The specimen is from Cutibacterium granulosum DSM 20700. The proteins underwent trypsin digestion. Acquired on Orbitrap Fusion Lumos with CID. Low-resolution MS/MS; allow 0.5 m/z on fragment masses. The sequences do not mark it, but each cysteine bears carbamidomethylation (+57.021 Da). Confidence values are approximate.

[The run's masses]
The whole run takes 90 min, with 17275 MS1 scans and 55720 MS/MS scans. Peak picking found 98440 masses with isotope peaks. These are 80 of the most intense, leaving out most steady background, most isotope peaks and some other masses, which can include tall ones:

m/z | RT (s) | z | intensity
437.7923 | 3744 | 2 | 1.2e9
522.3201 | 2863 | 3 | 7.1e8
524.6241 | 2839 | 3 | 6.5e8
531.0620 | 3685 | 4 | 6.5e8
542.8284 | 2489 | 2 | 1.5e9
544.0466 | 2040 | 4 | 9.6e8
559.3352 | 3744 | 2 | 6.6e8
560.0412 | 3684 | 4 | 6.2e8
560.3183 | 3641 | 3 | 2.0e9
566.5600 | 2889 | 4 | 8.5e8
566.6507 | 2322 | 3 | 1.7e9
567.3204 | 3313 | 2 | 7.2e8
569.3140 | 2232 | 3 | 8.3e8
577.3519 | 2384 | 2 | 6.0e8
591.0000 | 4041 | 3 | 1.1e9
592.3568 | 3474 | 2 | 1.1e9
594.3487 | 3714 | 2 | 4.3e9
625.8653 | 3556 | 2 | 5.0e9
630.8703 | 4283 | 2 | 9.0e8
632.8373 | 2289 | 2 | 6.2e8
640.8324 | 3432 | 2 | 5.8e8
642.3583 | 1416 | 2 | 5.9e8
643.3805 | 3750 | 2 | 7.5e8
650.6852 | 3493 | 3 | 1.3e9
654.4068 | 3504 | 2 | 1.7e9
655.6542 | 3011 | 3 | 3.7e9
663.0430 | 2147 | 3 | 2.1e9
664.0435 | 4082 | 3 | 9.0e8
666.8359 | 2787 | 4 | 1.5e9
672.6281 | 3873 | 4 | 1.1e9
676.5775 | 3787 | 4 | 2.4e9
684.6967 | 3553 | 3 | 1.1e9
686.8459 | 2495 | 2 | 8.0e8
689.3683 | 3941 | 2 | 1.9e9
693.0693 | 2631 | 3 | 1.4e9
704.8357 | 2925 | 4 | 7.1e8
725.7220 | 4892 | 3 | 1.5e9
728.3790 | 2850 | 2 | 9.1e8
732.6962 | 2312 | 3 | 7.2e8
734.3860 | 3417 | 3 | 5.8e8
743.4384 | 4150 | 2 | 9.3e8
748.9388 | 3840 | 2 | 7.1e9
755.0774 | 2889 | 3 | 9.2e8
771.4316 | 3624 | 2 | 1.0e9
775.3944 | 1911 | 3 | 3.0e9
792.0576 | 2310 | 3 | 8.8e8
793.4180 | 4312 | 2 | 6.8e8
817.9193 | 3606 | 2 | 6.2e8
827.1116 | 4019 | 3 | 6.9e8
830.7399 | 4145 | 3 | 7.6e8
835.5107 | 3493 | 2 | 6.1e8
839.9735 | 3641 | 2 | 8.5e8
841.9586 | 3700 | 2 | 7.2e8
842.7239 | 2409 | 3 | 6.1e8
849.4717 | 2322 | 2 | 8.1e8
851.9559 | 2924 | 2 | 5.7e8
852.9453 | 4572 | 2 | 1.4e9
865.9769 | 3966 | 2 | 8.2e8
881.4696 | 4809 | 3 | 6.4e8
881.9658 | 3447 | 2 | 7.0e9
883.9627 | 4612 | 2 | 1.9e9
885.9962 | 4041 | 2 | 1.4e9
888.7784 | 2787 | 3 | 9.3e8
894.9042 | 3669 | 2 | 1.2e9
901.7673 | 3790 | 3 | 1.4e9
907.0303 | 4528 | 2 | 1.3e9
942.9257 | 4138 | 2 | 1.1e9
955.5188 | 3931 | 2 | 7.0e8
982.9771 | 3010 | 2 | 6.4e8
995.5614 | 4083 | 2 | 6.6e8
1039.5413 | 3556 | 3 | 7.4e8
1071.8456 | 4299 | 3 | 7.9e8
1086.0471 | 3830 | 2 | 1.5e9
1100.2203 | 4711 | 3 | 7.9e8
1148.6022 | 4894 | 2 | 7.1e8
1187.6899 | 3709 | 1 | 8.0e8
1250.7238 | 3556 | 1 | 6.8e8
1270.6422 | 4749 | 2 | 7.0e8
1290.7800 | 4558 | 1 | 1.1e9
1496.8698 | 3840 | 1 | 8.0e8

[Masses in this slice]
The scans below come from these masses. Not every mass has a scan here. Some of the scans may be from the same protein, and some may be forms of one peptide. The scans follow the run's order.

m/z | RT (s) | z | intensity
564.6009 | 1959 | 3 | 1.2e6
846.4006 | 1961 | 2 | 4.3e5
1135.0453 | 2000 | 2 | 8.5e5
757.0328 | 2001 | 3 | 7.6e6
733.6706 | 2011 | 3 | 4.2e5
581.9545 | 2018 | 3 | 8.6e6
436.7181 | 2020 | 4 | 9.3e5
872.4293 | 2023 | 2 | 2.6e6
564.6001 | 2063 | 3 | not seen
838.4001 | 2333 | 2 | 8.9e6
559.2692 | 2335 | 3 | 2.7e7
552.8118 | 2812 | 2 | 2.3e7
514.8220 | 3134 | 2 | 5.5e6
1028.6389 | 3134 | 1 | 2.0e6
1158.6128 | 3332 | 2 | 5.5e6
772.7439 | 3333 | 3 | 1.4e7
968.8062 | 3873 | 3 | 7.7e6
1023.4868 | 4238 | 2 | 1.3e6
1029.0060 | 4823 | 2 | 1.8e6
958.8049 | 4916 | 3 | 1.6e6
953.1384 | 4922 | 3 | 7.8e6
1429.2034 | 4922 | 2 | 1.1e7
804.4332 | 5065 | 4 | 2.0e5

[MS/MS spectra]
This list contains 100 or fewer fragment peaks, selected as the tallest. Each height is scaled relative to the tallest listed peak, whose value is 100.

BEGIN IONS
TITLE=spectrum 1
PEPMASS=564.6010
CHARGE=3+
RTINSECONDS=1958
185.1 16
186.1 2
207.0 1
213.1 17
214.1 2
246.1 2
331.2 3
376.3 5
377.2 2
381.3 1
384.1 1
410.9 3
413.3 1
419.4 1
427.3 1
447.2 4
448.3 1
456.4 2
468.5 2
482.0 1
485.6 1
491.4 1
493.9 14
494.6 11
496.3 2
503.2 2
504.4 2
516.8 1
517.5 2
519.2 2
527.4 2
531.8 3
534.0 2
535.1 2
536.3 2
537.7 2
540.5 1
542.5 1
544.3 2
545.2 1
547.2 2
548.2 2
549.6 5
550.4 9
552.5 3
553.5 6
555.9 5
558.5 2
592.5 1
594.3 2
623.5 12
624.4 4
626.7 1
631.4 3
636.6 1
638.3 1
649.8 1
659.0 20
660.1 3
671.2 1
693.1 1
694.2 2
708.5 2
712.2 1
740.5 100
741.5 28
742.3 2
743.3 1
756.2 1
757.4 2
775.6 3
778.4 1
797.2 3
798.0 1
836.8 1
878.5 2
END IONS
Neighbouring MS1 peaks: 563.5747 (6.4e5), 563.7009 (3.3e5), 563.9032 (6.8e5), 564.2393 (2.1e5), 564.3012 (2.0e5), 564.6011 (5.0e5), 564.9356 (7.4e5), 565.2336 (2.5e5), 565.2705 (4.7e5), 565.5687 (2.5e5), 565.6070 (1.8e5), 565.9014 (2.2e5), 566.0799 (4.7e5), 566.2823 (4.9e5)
Assigned peaks:
410.9,y7^2+
468.5,y8^2+ +D
623.5,y10^2+ +M(ox)Y
659.0,y11^2+ +A
740.5,y12^2+ +Y
797.2,y13^2+ +I
213.1,b2 +VI
376.3,b3 +Y
447.2,b4 +A
185.1,a2
493.9,b9^2+ or y12^3+
377.2,b3 isotope
448.3,b4 isotope
Putative IDs: {"VIYAM(ox)YDGGYRPDR": "very strong"}
Source protein: DNA gyrase subunit A (gyrA, A0A9X5LUB8)

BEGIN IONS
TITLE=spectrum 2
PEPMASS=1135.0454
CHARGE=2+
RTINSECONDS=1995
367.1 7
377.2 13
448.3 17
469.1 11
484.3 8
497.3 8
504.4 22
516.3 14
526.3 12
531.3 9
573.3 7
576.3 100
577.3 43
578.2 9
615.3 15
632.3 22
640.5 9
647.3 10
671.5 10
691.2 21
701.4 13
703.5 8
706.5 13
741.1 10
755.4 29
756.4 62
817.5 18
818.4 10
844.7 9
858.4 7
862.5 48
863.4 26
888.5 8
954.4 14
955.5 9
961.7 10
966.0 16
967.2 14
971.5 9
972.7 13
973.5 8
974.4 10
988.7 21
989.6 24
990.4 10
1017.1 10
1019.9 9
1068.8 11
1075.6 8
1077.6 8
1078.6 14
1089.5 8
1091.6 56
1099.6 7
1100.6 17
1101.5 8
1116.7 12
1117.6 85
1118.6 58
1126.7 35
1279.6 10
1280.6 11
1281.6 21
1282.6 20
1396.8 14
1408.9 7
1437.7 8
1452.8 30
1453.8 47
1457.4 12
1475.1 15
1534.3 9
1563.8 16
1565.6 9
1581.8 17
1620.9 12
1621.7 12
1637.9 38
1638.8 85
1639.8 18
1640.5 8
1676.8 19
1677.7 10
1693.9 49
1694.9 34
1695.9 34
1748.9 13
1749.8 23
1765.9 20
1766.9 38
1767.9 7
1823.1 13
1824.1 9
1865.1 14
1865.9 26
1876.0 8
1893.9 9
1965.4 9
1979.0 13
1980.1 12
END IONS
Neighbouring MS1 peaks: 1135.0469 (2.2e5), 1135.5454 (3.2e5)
Assigned peaks:
377.2,y3 +AMR
448.3,y4 +A
576.3,y6 +GA
691.2,y7 +D
862.5,y9 +GN
1077.6,y11 +SQ
1281.6,y13 +FG
1452.8,y15 +GN
1637.9,y17 +GQ
1765.9,y18 +Q
989.6,y20^2+ +LV
504.4,b4
817.5,b7 +QGQ
988.7,b9 +GN
1279.6,b12 +FGS
640.5,b12^2+
1693.9,b16
1563.8,y16-17
1620.9,y17-17
1748.9,y18-17
615.3,b5-17
671.5,b6-18
971.5,b9-17
1117.6,b10-18
1676.8,b16-17
1876.0,b19-17
577.3,y6 isotope
818.4,b7 isotope
863.4,y9 isotope
1118.6,b10-18 isotope
1282.6,y13 isotope
1677.7,b16-17 isotope
1694.9,b16 isotope
Putative IDs: {"YKLVQGQGNFGSQGNDGAAAMR": "very strong"}
Source protein: DNA gyrase subunit A (gyrA, A0A9X5LUB8)

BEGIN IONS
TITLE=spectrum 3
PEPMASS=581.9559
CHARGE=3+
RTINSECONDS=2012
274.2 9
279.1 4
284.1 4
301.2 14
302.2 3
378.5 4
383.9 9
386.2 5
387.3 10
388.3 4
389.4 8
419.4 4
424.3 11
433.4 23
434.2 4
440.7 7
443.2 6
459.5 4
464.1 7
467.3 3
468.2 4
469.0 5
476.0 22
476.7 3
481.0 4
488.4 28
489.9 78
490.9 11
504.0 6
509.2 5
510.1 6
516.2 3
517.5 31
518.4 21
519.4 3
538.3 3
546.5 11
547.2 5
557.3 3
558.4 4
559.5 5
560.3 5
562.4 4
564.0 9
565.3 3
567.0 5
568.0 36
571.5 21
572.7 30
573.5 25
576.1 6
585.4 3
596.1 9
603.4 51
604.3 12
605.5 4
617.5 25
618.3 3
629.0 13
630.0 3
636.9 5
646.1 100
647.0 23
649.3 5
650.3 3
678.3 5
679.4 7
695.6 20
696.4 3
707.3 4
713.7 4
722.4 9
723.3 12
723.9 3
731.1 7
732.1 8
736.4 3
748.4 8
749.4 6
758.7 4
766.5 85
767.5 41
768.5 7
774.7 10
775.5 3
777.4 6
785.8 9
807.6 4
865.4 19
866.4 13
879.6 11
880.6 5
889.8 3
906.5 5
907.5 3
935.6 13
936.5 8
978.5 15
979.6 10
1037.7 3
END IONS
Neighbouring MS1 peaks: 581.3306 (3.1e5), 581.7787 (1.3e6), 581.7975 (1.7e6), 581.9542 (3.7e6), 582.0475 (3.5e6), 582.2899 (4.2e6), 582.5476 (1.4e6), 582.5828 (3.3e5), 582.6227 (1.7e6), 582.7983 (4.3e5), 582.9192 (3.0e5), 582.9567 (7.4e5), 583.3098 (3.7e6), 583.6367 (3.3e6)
Assigned peaks:
274.2,y2 +VR
387.3,y3 +L
488.4,y4 +T
603.4,y5 +D
766.5,y6 +Y
383.9,y6^2+
879.6,y7 +I
476.0,y8^2+ +A
1037.7,y9 +S
722.4,y13^2+
301.2,b2 +YH
707.3,b6
865.4,b8 +SA
433.4,b8^2+
978.5,b9 +I
489.9,b9^2+
571.5,b10^2+ +Y
629.0,b11^2+ +D
785.8,b14^2+ +TLV
585.4,y5-18
568.0,y10-18^2+
424.3,b8-18^2+
604.3,y5 isotope
767.5,y6 isotope
866.4,b8 isotope
880.6,y7 isotope
979.6,b9 isotope
Putative IDs: {"YHPHGDSAIYDTLVR": "very strong"}
Source protein: DNA gyrase subunit A (gyrA, A0A9X5LUB8)

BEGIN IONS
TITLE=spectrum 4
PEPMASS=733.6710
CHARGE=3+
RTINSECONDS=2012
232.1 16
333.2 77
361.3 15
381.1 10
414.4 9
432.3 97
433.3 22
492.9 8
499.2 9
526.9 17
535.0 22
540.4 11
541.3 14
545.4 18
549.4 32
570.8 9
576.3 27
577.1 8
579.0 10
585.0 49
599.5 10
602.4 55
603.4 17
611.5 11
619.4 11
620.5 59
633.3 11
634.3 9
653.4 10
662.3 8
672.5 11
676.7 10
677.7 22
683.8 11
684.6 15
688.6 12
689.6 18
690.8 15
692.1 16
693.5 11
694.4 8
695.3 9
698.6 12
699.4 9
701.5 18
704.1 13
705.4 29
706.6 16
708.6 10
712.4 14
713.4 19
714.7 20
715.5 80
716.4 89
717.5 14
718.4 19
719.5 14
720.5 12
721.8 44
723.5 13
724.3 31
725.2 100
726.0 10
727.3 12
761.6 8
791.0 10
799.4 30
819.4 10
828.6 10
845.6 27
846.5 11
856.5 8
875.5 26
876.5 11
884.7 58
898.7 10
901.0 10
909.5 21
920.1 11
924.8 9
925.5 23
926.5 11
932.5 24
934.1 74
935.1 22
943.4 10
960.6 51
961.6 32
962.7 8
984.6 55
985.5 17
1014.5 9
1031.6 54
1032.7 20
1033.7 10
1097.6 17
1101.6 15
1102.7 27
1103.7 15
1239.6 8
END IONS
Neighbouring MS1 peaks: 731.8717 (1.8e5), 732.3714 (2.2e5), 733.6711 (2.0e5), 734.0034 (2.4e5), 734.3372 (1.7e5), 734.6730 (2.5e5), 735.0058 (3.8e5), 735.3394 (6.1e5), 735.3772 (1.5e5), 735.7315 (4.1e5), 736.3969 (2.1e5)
Assigned peaks:
232.1,y2 +GR
333.2,y3 +T
432.3,y4 +V
545.4,y5 +L
602.4,y6 +G
845.6,y8 +DQ
960.6,y9 +D
1031.6,y10 +A
1102.7,y11 +A
672.5,y13^2+ +QL
727.3,b7
856.5,b8 +E
492.9,b9^2+ +Q
1097.6,b10 +L
549.4,b10^2+
585.0,b11^2+ +A
1239.6,b12 +A
620.5,b12^2+
799.4,b15^2+ +DDQ
884.7,b17^2+ +GL
934.1,b18^2+ +V
984.6,b19^2+ or b9
433.3,y4 isotope
603.4,y6 isotope
846.5,y8 isotope
961.6,y9 isotope
1032.7,y10 isotope
1103.7,y11 isotope
Putative IDs: {"ADDHSSNEQLAADDQGLVTGR": "very strong"}
Source protein: DNA gyrase subunit A (gyrA, A0A9X5LUB8)

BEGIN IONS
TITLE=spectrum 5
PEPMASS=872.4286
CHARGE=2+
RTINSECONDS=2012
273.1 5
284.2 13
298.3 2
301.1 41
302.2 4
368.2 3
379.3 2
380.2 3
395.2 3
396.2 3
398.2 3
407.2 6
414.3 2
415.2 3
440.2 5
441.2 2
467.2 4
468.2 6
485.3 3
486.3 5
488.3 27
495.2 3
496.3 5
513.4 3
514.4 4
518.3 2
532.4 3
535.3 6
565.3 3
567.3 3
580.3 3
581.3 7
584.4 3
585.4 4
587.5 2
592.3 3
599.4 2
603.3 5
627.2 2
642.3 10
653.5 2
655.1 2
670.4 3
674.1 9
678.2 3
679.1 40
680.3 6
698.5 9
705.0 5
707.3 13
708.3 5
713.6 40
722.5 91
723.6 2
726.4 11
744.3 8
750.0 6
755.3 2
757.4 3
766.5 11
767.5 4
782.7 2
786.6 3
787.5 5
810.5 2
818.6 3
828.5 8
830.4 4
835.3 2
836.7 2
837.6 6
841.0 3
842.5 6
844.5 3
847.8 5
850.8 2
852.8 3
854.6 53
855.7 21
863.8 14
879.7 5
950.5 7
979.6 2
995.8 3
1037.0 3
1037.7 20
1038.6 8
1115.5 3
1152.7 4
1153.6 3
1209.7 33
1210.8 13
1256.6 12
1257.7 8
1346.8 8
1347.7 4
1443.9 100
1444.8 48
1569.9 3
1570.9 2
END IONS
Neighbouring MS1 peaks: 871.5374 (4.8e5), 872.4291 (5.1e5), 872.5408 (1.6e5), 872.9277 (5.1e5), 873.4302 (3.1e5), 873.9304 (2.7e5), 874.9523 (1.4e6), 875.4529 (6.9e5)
The same neutral mass as scan 3, at another charge and at about the same time. Shared peaks include that scan's b2, b6, y4, y5, y6, y9 and y13^2+.
Assigned peaks:
488.3,y4
603.3,y5 +D
766.5,y6 +Y
1037.7,y9 +SAI
1152.7,y10 +D
1209.7,y11 +G
1346.8,y12 +H
674.1,y12^2+
1443.9,y13 +P
722.5,y13^2+
301.1,b2 +YH
398.2,b3 +P
535.3,b4 +H
592.3,b5 +G
707.3,b6 +D
1256.6,b11
1569.9,b14 +TLV
585.4,y5-18
713.6,y13-18^2+
284.2,b2-17
380.2,b3-18
863.8,parent-18^2+
708.3,b6 isotope
767.5,y6 isotope
1038.6,y9 isotope
1153.6,y10 isotope
1210.8,y11 isotope
1257.7,b11 isotope
1347.7,y12 isotope
1444.8,y13 isotope
1570.9,b14 isotope
Putative IDs: {"YHPHGDSAIYDTLVR": "very strong"}
Source protein: DNA gyrase subunit A (gyrA, A0A9X5LUB8)

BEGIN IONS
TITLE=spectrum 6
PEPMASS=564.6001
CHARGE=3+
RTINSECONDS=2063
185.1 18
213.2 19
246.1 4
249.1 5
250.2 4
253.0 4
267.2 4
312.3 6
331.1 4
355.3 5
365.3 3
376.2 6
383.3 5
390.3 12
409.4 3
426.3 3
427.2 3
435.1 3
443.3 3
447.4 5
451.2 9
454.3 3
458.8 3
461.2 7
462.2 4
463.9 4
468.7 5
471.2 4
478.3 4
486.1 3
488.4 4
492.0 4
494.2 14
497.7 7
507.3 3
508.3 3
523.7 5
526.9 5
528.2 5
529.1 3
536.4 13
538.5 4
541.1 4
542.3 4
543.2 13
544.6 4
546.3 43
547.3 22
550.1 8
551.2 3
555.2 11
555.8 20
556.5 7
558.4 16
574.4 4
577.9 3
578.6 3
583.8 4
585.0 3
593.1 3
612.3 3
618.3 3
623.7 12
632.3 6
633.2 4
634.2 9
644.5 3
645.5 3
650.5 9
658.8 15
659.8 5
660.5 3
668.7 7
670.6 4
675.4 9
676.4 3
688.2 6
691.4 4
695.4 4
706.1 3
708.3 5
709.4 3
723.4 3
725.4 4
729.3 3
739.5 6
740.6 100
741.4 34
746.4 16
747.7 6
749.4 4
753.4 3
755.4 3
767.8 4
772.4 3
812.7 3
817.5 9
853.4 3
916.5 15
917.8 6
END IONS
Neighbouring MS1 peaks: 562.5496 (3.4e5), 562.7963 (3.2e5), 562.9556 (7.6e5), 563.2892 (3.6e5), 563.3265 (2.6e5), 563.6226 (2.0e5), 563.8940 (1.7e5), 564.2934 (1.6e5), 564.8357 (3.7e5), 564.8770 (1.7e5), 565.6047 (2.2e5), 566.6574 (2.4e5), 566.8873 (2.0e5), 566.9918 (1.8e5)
Same precursor as scan 1, but 2 min later. Shared peaks include scan 1's b2, b3, b4, y10^2+, y11^2+ and y12^2+.
Assigned peaks:
543.2,y4
623.7,y10^2+
658.8,y11^2+ +A
740.6,y12^2+ +Y
213.2,b2 +VI
376.2,b3 +Y
447.4,b4 +A
746.4,y6-17
185.1,a2
494.2,y12^3+ or b9^2+
Putative IDs: {"VIYAM(ox)YDGGYRPDR": "strong"}
Source protein: DNA gyrase subunit A (gyrA, A0A9X5LUB8)

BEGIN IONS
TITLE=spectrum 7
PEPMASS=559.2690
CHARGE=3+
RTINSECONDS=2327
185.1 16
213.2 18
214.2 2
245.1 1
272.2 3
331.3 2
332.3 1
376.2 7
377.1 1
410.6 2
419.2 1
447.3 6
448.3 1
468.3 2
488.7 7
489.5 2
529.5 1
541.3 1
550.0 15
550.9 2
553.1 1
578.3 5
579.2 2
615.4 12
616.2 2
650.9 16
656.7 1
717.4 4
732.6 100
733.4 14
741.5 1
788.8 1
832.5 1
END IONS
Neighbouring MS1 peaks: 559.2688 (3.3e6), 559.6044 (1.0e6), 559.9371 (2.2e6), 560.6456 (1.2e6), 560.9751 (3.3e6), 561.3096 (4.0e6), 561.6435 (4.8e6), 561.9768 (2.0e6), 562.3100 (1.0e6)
Compared with scan 6, this peptide measures about 15.99 Da lighter. Shared peaks include scan 6's b2, b3 and b4. Moved by the same mass, divided by the ion's charge: scan 6's y10^2+ to 615.4, y11^2+ to 650.9, y12^2+ to 732.6.
Assigned peaks:
550.0,y9^2+
615.4,y10^2+ +M
650.9,y11^2+ +A
732.6,y12^2+ +Y
488.7,y12^3+
213.2,b2 +VI
376.2,b3 +Y
447.3,b4 +A
578.3,b5 +M
185.1,a2
377.1,b3 isotope
448.3,b4 isotope
579.2,b5 isotope
Putative IDs: {"VIYAMYDGGYRPDR": "very strong"}
Source protein: DNA gyrase subunit A (gyrA, A0A9X5LUB8)

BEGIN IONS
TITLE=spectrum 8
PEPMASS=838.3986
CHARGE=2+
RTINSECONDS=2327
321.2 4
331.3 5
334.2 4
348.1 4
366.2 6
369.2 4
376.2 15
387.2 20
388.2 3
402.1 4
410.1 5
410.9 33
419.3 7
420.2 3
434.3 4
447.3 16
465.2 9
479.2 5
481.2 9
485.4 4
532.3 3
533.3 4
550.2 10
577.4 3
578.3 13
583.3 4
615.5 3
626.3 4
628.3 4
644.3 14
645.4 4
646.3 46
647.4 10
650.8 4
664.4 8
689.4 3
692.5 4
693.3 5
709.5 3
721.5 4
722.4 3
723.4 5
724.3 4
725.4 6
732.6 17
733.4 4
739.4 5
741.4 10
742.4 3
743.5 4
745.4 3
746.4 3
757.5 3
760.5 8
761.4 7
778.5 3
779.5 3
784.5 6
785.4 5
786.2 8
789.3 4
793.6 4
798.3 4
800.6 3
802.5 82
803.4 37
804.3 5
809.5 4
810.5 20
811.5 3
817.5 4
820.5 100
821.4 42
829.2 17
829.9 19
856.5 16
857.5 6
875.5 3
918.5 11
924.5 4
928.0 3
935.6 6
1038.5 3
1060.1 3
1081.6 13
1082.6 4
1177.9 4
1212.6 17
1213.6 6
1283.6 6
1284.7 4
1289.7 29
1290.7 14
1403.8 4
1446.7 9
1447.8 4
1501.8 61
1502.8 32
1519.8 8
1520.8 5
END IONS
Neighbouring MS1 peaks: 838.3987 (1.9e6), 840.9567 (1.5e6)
The same neutral mass as scan 7, in a different charge state and at about the same time. Shared peaks include scan 7's b3, b4, b5, y11^2+ and y12^2+.
Assigned peaks:
387.2,y3 +PDR
820.5,y7
410.9,y7^2+
935.6,y8 +D
650.8,y11^2+ +AMY
732.6,y12^2+ +Y
376.2,b3 +VIY
447.3,b4 +A
578.3,b5 +M
741.4,b6 +Y
856.5,b7 +D
1289.7,b11
1501.8,b13 +PD
369.2,y3-18
689.4,y5-17
745.4,y6-18
746.4,y6-17
802.5,y7-18
918.5,y8-17
1081.6,y9-17
1212.6,y10-17
1283.6,y11-17
1446.7,y12-17
723.4,b6-18
419.3,a4
550.2,a5 or y9^2+
829.2,parent-18^2+
388.2,y3 isotope
742.4,b6 isotope
803.4,y7-18 isotope
821.4,y7 isotope
857.5,b7 isotope
1082.6,y9-17 isotope
1213.6,y10-17 isotope
1284.7,y11-17 isotope
1290.7,b11 isotope
1447.8,y12-17 isotope
1502.8,b13 isotope
Putative IDs: {"VIYAMYDGGYRPDR": "very strong"}
Source protein: DNA gyrase subunit A (gyrA, A0A9X5LUB8)

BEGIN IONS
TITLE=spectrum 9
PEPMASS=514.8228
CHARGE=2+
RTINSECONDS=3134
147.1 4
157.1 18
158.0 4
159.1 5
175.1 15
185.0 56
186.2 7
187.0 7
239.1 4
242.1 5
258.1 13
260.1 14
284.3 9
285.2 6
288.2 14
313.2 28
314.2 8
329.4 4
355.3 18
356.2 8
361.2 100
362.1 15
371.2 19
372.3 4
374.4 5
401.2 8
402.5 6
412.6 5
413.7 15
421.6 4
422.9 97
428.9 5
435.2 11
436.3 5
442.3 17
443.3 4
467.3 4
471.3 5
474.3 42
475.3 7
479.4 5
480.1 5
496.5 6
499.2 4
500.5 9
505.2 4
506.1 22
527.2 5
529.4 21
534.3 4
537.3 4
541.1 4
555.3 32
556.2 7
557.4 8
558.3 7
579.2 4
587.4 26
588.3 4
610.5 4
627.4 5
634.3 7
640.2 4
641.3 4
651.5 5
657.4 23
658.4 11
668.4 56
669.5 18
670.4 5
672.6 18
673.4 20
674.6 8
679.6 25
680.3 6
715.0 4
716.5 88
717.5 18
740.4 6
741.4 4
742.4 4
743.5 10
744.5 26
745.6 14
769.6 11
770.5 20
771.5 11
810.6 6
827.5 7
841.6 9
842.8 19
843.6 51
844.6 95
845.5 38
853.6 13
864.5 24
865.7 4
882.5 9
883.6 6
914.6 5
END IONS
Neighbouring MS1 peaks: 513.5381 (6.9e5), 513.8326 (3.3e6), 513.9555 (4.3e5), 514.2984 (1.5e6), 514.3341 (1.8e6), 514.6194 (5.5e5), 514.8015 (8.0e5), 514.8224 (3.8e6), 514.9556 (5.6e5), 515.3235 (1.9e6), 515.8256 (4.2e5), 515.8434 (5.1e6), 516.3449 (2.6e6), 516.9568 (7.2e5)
Assigned peaks:
147.1,y1 +K
260.1,y2 +I
361.2,y3 +T
474.3,y4 +L
587.4,y5 +L
716.5,y6 +E
844.6,y7 +Q
422.9,y7^2+
185.0,b2 +AL
313.2,b3 +Q
442.3,b4 +E
555.3,b5 +L
668.4,b6 +L
769.6,b7 +T
882.5,b8 +I
827.5,y7-17
537.3,b5-18
864.5,b8-18
157.1,a2
506.1,parent-18^2+
362.1,y3 isotope
443.3,b4 isotope
475.3,y4 isotope
556.2,b5 isotope
588.3,y5 isotope
669.5,b6 isotope
717.5,y6 isotope
845.5,y7 isotope
865.7,b8-18 isotope
883.6,b8 isotope
Putative IDs: {"ALQELLTIK": "very strong"}
Source protein: DNA-directed RNA polymerase subunit beta (rpoB, A0A9X5LVX0)

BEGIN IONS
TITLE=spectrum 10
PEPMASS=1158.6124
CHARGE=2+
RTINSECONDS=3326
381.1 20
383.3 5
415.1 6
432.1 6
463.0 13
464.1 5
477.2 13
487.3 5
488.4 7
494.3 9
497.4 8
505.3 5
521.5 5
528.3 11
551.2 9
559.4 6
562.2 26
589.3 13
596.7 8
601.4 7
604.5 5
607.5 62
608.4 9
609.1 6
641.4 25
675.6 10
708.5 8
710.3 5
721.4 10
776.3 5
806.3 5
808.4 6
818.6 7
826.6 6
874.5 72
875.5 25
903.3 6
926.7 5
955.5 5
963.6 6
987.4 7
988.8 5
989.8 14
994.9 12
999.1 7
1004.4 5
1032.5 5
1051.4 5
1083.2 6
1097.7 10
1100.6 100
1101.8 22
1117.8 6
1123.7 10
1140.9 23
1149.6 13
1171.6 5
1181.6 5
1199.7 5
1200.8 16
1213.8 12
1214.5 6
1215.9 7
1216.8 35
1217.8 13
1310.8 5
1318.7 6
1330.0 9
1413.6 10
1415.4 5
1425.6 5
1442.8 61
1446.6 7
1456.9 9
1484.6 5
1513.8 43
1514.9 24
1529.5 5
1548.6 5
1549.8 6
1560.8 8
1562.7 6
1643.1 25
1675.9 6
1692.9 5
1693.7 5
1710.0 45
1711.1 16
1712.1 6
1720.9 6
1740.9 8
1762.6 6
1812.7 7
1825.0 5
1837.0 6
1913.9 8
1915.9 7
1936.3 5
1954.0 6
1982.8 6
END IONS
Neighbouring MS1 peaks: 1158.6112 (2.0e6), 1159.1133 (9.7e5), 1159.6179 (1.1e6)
Assigned peaks:
381.1,y3 +SFK
874.5,y8
1100.6,y10 +PE
551.2,y10^2+
1213.8,y11 +I
1456.9,y13 +EN
1513.8,y14 +G
1740.9,y16 +VK
463.0,b4
675.6,b6 +IV
989.8,b9 +KGE
1216.8,b11 +NI
1442.8,b13 +PE
1710.0,b16 +PGI
589.3,y5-18
1310.8,y12-17
1837.0,y17-17
1199.7,b11-17
1692.9,b16-17
607.5,y5 or y11^2+
1149.6,parent-18^2+
464.1,b4 isotope
875.5,y8 isotope
1217.8,b11 isotope
1514.9,y14 isotope
1693.7,b16-17 isotope
1711.1,b16 isotope
Putative IDs: {"VYEAIVKGENIPEPGIPESFK": "very strong"}
Source protein: DNA-directed RNA polymerase subunit beta (rpoB, A0A9X5LVX0)

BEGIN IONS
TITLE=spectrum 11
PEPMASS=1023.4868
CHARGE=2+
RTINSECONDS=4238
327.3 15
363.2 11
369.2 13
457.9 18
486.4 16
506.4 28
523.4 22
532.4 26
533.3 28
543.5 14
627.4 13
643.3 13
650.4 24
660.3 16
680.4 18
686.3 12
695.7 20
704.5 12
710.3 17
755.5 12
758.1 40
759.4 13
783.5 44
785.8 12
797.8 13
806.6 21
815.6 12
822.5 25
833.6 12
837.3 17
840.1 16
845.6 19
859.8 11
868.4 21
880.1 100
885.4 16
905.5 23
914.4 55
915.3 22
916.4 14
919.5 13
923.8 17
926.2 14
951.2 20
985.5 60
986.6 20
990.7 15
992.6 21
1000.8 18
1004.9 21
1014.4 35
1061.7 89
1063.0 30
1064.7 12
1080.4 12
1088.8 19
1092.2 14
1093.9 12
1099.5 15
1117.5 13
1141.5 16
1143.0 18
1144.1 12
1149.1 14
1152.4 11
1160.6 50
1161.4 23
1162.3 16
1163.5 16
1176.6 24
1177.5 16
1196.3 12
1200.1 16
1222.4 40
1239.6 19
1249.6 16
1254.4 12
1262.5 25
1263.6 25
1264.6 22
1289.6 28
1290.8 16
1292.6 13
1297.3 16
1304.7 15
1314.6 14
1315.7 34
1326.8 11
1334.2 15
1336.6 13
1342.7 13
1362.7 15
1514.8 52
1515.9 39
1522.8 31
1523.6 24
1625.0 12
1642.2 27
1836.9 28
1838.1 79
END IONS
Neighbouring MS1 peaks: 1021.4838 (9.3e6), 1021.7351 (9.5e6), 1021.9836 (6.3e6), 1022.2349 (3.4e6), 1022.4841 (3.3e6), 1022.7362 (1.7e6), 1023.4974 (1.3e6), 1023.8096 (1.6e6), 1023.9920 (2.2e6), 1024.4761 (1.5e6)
Assigned peaks:
905.5,y7
1061.7,y9 +GV
1160.6,y10 +V
1289.6,y11 +E
1514.8,y13 +PQ
758.1,y13^2+
880.1,y15^2+ +PF
532.4,b5
985.5,b9
1141.5,b11 +GV
868.4,b8-18
1014.4,parent-18^2+
986.6,b9 isotope
1161.4,y10 isotope
1290.8,y11 isotope
1515.9,y13 isotope
Putative IDs: {"TGEPFPQEVGVGYMYMLK": "strong"}
Source protein: DNA-directed RNA polymerase subunit beta (rpoB, A0A9X5LVX0)

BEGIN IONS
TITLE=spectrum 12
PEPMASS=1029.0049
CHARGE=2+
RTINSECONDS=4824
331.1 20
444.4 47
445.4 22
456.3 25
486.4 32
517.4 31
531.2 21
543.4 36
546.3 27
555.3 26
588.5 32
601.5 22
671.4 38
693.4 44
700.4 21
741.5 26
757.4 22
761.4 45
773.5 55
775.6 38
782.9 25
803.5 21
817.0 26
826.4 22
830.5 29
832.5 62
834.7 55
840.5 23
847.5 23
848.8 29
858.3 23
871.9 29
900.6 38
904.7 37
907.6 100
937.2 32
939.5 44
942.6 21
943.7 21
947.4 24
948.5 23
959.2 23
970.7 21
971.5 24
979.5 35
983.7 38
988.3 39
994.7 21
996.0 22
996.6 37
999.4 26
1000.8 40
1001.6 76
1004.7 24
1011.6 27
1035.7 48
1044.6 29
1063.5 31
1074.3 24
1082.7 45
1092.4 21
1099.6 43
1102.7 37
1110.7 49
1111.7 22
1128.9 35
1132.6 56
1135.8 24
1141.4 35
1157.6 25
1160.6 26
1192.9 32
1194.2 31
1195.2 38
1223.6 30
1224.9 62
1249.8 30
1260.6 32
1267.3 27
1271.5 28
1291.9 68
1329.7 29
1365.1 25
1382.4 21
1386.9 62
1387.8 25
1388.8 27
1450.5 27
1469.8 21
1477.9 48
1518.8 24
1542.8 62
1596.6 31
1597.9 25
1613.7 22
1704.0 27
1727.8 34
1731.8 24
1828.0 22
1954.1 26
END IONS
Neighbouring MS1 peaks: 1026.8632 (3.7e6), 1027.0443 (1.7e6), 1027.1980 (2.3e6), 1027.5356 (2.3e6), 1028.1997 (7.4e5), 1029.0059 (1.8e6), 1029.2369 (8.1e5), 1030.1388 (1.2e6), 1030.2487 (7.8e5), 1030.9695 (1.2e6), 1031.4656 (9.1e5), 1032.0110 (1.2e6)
Assigned peaks:
331.1,y3 +VGR
444.4,y4 +I
543.4,y5 +V
761.4,y7 +MS
832.5,y8 +A
1110.7,y10 +DY
1223.6,y11 +L
1386.9,y12 +Y
971.5,y17^2+
486.4,b4
671.4,b6 +NA
834.7,b7 +Y
947.4,b8 +L
1613.7,b14
1044.6,b9-18
1111.7,y10 isotope
1387.8,y12 isotope
Putative IDs: {"DEIQNAYLDYAMSVIVGR": "very strong"}
Source protein: DNA gyrase subunit A (gyrA, A0A9X5LUB8)

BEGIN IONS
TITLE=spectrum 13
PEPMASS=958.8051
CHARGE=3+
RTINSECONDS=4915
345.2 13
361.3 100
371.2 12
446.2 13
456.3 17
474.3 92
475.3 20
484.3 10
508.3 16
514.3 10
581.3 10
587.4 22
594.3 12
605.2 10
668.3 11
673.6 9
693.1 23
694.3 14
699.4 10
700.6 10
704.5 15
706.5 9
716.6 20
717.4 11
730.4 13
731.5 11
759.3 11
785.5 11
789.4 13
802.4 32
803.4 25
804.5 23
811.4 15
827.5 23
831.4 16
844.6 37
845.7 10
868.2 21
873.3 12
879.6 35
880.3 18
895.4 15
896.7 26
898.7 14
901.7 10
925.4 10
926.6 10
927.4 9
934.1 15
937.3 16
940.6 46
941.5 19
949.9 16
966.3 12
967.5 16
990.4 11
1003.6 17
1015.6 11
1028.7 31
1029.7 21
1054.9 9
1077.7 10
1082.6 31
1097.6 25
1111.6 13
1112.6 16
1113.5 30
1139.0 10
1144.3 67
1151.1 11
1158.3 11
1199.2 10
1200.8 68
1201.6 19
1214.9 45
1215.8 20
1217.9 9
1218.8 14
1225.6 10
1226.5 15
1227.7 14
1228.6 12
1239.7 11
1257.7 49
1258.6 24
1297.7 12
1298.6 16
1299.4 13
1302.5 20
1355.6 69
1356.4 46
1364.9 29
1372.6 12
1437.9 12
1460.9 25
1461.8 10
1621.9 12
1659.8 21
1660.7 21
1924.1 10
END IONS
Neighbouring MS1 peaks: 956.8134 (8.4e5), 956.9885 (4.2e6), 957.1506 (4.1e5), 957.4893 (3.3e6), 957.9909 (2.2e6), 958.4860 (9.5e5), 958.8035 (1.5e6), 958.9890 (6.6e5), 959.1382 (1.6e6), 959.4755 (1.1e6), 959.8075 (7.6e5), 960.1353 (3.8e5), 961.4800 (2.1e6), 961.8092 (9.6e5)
Assigned peaks:
361.3,y3 +TIK
474.3,y4 +L
587.4,y5 +L
716.6,y6 +E
844.6,y7 +Q
1028.7,y9 +AL
1214.9,y10 +W
789.4,y14^2+
990.4,y18^2+
895.4,b7
966.3,b8 +A
1097.6,b9 +M
1226.5,b10 +E
1297.7,b11 +A
1460.9,b12 +Y
759.3,b13^2+ +G
1659.8,b15 +AA
1015.6,b18^2+ +WAL
1144.3,b20^2+ +QE
1200.8,b21^2+ +L
940.6,y8-17
475.3,y4 isotope
845.7,y7 isotope
941.5,y8-17 isotope
1029.7,y9 isotope
1215.8,y10 isotope
1227.7,b10 isotope
1461.8,b12 isotope
1660.7,b15 isotope
Putative IDs: {"FGEM(ox)EVWAMEAYGAAWALQELLTIK selected as M+1": "weak", "FGEMEVWAM(ox)EAYGAAWALQELLTIK selected as M+1": "weak"}
Source protein: DNA-directed RNA polymerase subunit beta (rpoB, A0A9X5LVX0)

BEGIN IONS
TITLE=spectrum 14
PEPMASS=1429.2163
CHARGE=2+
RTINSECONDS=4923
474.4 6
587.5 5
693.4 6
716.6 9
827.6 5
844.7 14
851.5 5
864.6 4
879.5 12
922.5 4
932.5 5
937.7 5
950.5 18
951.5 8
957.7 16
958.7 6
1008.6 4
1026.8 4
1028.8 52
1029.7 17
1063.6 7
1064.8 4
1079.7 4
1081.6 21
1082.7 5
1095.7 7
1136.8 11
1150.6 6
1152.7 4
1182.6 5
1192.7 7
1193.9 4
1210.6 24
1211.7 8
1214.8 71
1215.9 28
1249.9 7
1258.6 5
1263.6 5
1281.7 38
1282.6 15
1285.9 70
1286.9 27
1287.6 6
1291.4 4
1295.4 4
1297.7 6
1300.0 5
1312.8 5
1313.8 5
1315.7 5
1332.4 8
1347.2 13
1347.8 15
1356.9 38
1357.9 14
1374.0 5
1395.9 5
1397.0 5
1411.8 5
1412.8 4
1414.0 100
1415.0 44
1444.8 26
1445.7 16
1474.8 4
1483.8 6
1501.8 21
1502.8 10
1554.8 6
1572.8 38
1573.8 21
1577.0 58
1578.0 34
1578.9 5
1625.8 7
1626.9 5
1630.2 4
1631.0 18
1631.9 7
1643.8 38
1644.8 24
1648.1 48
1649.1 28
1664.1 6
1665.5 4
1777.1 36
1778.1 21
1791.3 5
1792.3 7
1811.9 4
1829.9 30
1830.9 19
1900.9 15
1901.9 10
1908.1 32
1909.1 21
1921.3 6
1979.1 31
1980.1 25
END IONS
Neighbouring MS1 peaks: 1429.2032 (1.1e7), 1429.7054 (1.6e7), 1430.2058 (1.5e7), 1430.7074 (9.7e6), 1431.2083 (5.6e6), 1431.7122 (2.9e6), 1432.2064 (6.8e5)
Against scan 9, the neutral mass is about 1828.79 Da heavier. The peaks in common include that scan's y4, y5, y6 and y7.
Assigned peaks:
474.4,y4
587.5,y5 +L
716.6,y6 +E
844.7,y7 +Q
957.7,y8 +L
1028.8,y9 +A
1214.8,y10 +W
1285.9,y11 +A
1356.9,y12 +A
1414.0,y13 +G
1577.0,y14 +Y
1648.1,y15 +A
1777.1,y16 +E
1908.1,y17 +M
1979.1,y18 +A
693.4,b6
879.5,b7 +W
950.5,b8 +A
1081.6,b9 +M
1210.6,b10 +E
1281.7,b11 +A
1444.8,b12 +Y
1501.8,b13 +G
1572.8,b14 +A
1643.8,b15 +A
1829.9,b16 +W
1900.9,b17 +A
827.6,y7-17
1395.9,y13-18
1397.0,y13-17
1631.0,y15-17
932.5,b8-18
1063.6,b9-18
1192.7,b10-18
1263.6,b11-18
1483.8,b13-18
1554.8,b14-18
1625.8,b15-18
1811.9,b16-18
851.5,a7
922.5,a8
1182.6,a10
951.5,b8 isotope
958.7,y8 isotope
1029.7,y9 isotope
1064.8,b9-18 isotope
1082.7,b9 isotope
1193.9,b10-18 isotope
1211.7,b10 isotope
1215.9,y10 isotope
1282.6,b11 isotope
1286.9,y11 isotope
1357.9,y12 isotope
1415.0,y13 isotope
1445.7,b12 isotope
1502.8,b13 isotope
1573.8,b14 isotope
1578.0,y14 isotope
1626.9,b15-18 isotope
1631.9,y15-17 isotope
1644.8,b15 isotope
1649.1,y15 isotope
1778.1,y16 isotope
1830.9,b16 isotope
1901.9,b17 isotope
1909.1,y17 isotope
1980.1,y18 isotope
Putative IDs: {"FGEMEVWAMEAYGAAWALQELLTIK": "strong"}
Source protein: DNA-directed RNA polymerase subunit beta (rpoB, A0A9X5LVX0)

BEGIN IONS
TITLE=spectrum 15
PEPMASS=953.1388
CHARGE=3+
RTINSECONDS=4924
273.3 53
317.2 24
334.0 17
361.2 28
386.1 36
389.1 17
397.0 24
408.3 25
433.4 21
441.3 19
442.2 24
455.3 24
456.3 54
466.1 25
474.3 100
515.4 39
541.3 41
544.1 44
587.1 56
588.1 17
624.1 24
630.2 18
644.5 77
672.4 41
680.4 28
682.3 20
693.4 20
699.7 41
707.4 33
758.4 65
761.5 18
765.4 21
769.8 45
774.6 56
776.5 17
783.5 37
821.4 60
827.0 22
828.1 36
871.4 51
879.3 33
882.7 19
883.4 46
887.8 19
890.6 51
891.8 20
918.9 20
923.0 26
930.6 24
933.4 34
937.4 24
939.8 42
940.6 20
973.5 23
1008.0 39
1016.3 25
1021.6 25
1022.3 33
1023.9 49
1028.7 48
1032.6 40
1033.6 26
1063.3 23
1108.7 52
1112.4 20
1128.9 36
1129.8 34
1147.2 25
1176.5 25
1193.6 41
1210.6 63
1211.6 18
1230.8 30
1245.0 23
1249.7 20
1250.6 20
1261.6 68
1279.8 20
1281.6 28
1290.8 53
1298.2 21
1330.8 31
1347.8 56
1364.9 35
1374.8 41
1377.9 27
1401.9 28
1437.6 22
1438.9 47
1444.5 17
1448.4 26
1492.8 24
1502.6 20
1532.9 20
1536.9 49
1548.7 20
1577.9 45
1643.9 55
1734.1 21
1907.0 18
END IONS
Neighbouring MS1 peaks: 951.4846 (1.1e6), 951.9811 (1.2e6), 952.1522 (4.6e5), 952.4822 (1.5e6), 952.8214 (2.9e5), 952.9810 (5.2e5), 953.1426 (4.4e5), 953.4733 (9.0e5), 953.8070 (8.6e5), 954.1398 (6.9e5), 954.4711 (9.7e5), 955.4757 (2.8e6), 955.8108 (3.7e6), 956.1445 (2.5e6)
The same neutral mass as scan 14, at another charge and at about the same time. Recurring here: scan 14's b6, b7, b10, b11, b12, b15, y4 and y9.
Assigned peaks:
361.2,y3 +TIK
474.3,y4 +L
1028.7,y9
707.4,y13^2+
693.4,b6
879.3,b7 +W
1210.6,b10 +AME
1281.6,b11 +A
1444.5,b12 +Y
1643.9,b15 +GAA
1290.8,b23-18^2+
1211.6,b10 isotope
Putative IDs: {"FGEMEVWAMEAYGAAWALQELLTIK": "moderate"}
Source protein: DNA-directed RNA polymerase subunit beta (rpoB, A0A9X5LVX0), if the peptide is right

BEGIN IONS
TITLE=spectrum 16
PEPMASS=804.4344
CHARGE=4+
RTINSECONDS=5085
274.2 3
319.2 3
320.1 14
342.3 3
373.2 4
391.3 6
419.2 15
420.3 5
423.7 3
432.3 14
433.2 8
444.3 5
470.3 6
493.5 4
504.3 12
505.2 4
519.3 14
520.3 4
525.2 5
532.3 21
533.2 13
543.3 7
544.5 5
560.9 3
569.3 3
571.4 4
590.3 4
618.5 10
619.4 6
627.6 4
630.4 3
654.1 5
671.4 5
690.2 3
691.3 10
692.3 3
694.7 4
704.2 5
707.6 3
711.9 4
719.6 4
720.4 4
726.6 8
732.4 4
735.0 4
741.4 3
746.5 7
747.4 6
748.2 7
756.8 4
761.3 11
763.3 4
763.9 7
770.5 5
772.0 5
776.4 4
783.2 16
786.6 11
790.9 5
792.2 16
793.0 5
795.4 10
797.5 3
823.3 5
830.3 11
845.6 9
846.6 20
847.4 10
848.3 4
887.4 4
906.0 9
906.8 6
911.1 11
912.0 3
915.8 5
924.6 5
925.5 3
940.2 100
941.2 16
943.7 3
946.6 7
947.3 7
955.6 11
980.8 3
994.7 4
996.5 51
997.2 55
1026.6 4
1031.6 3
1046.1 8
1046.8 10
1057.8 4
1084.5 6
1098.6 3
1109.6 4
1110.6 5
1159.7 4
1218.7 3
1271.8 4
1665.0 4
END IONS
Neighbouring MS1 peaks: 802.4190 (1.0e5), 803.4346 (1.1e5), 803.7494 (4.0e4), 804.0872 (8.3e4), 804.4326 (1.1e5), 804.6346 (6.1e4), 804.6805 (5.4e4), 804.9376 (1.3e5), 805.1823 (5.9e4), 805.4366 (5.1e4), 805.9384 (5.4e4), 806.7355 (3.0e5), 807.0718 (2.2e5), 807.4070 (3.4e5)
Assigned peaks:
444.3,y4
543.3,y5 +V
630.4,y6 +S
761.3,y7 +M
1110.6,y10 +DYA
786.6,y14^2+
996.5,b17^2+
Putative IDs: {"HVGIRPVEIRDEIQNAYLDYAMSVIVGR selected as M+1": "weak"}
Source protein: DNA gyrase subunit A (gyrA, A0A9X5LUB8), if the peptide is right

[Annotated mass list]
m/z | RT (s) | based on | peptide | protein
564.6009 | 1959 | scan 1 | VIYAM(ox)YDGGYRPDR | gyrA
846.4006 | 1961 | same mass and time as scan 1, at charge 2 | VIYAM(ox)YDGGYRPDR | gyrA
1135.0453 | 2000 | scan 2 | YKLVQGQGNFGSQGNDGAAAMR | gyrA
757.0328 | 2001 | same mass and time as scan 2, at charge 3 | YKLVQGQGNFGSQGNDGAAAMR | gyrA
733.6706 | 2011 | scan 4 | ADDHSSNEQLAADDQGLVTGR | gyrA
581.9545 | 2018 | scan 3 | YHPHGDSAIYDTLVR | gyrA
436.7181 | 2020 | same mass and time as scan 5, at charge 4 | YHPHGDSAIYDTLVR | gyrA
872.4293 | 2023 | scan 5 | YHPHGDSAIYDTLVR | gyrA
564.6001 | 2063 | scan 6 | VIYAM(ox)YDGGYRPDR | gyrA
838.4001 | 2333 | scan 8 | VIYAMYDGGYRPDR | gyrA
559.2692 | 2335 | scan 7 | VIYAMYDGGYRPDR | gyrA
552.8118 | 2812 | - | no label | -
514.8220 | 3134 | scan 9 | ALQELLTIK | rpoB
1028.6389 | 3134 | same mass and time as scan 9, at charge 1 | ALQELLTIK | rpoB
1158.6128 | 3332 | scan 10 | VYEAIVKGENIPEPGIPESFK | rpoB
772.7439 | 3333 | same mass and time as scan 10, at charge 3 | VYEAIVKGENIPEPGIPESFK | rpoB
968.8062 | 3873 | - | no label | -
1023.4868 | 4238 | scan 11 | TGEPFPQEVGVGYMYMLK | rpoB
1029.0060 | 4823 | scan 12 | DEIQNAYLDYAMSVIVGR | gyrA
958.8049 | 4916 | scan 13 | FGEM(ox)EVWAMEAYGAAWALQELLTIK selected as M+1 (site uncertain) | rpoB
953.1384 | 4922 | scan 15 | FGEMEVWAMEAYGAAWALQELLTIK (uncertain) | rpoB, if the peptide is right
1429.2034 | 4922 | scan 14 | FGEMEVWAMEAYGAAWALQELLTIK | rpoB
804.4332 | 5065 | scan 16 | HVGIRPVEIRDEIQNAYLDYAMSVIVGR selected as M+1 (uncertain) | gyrA, if the peptide is right

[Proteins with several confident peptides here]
- Scans 1, 2, 3, 4, 5, 6, 7, 8 and 12: 5 peptides of DNA gyrase subunit A (gyrA, A0A9X5LUB8). These scans cover residues 2-22, 33-50, 66-79, 95-109 and 118-139 of its 899 residues. Scan 16 may belong here too.
- Scans 9, 10, 11, 13 and 14: 4 peptides of DNA-directed RNA polymerase subunit beta (rpoB, A0A9X5LVX0). These scans cover residues 1001-1018, 1054-1078 and 1088-1108 of its 1160 residues. Scan 15 may belong here too.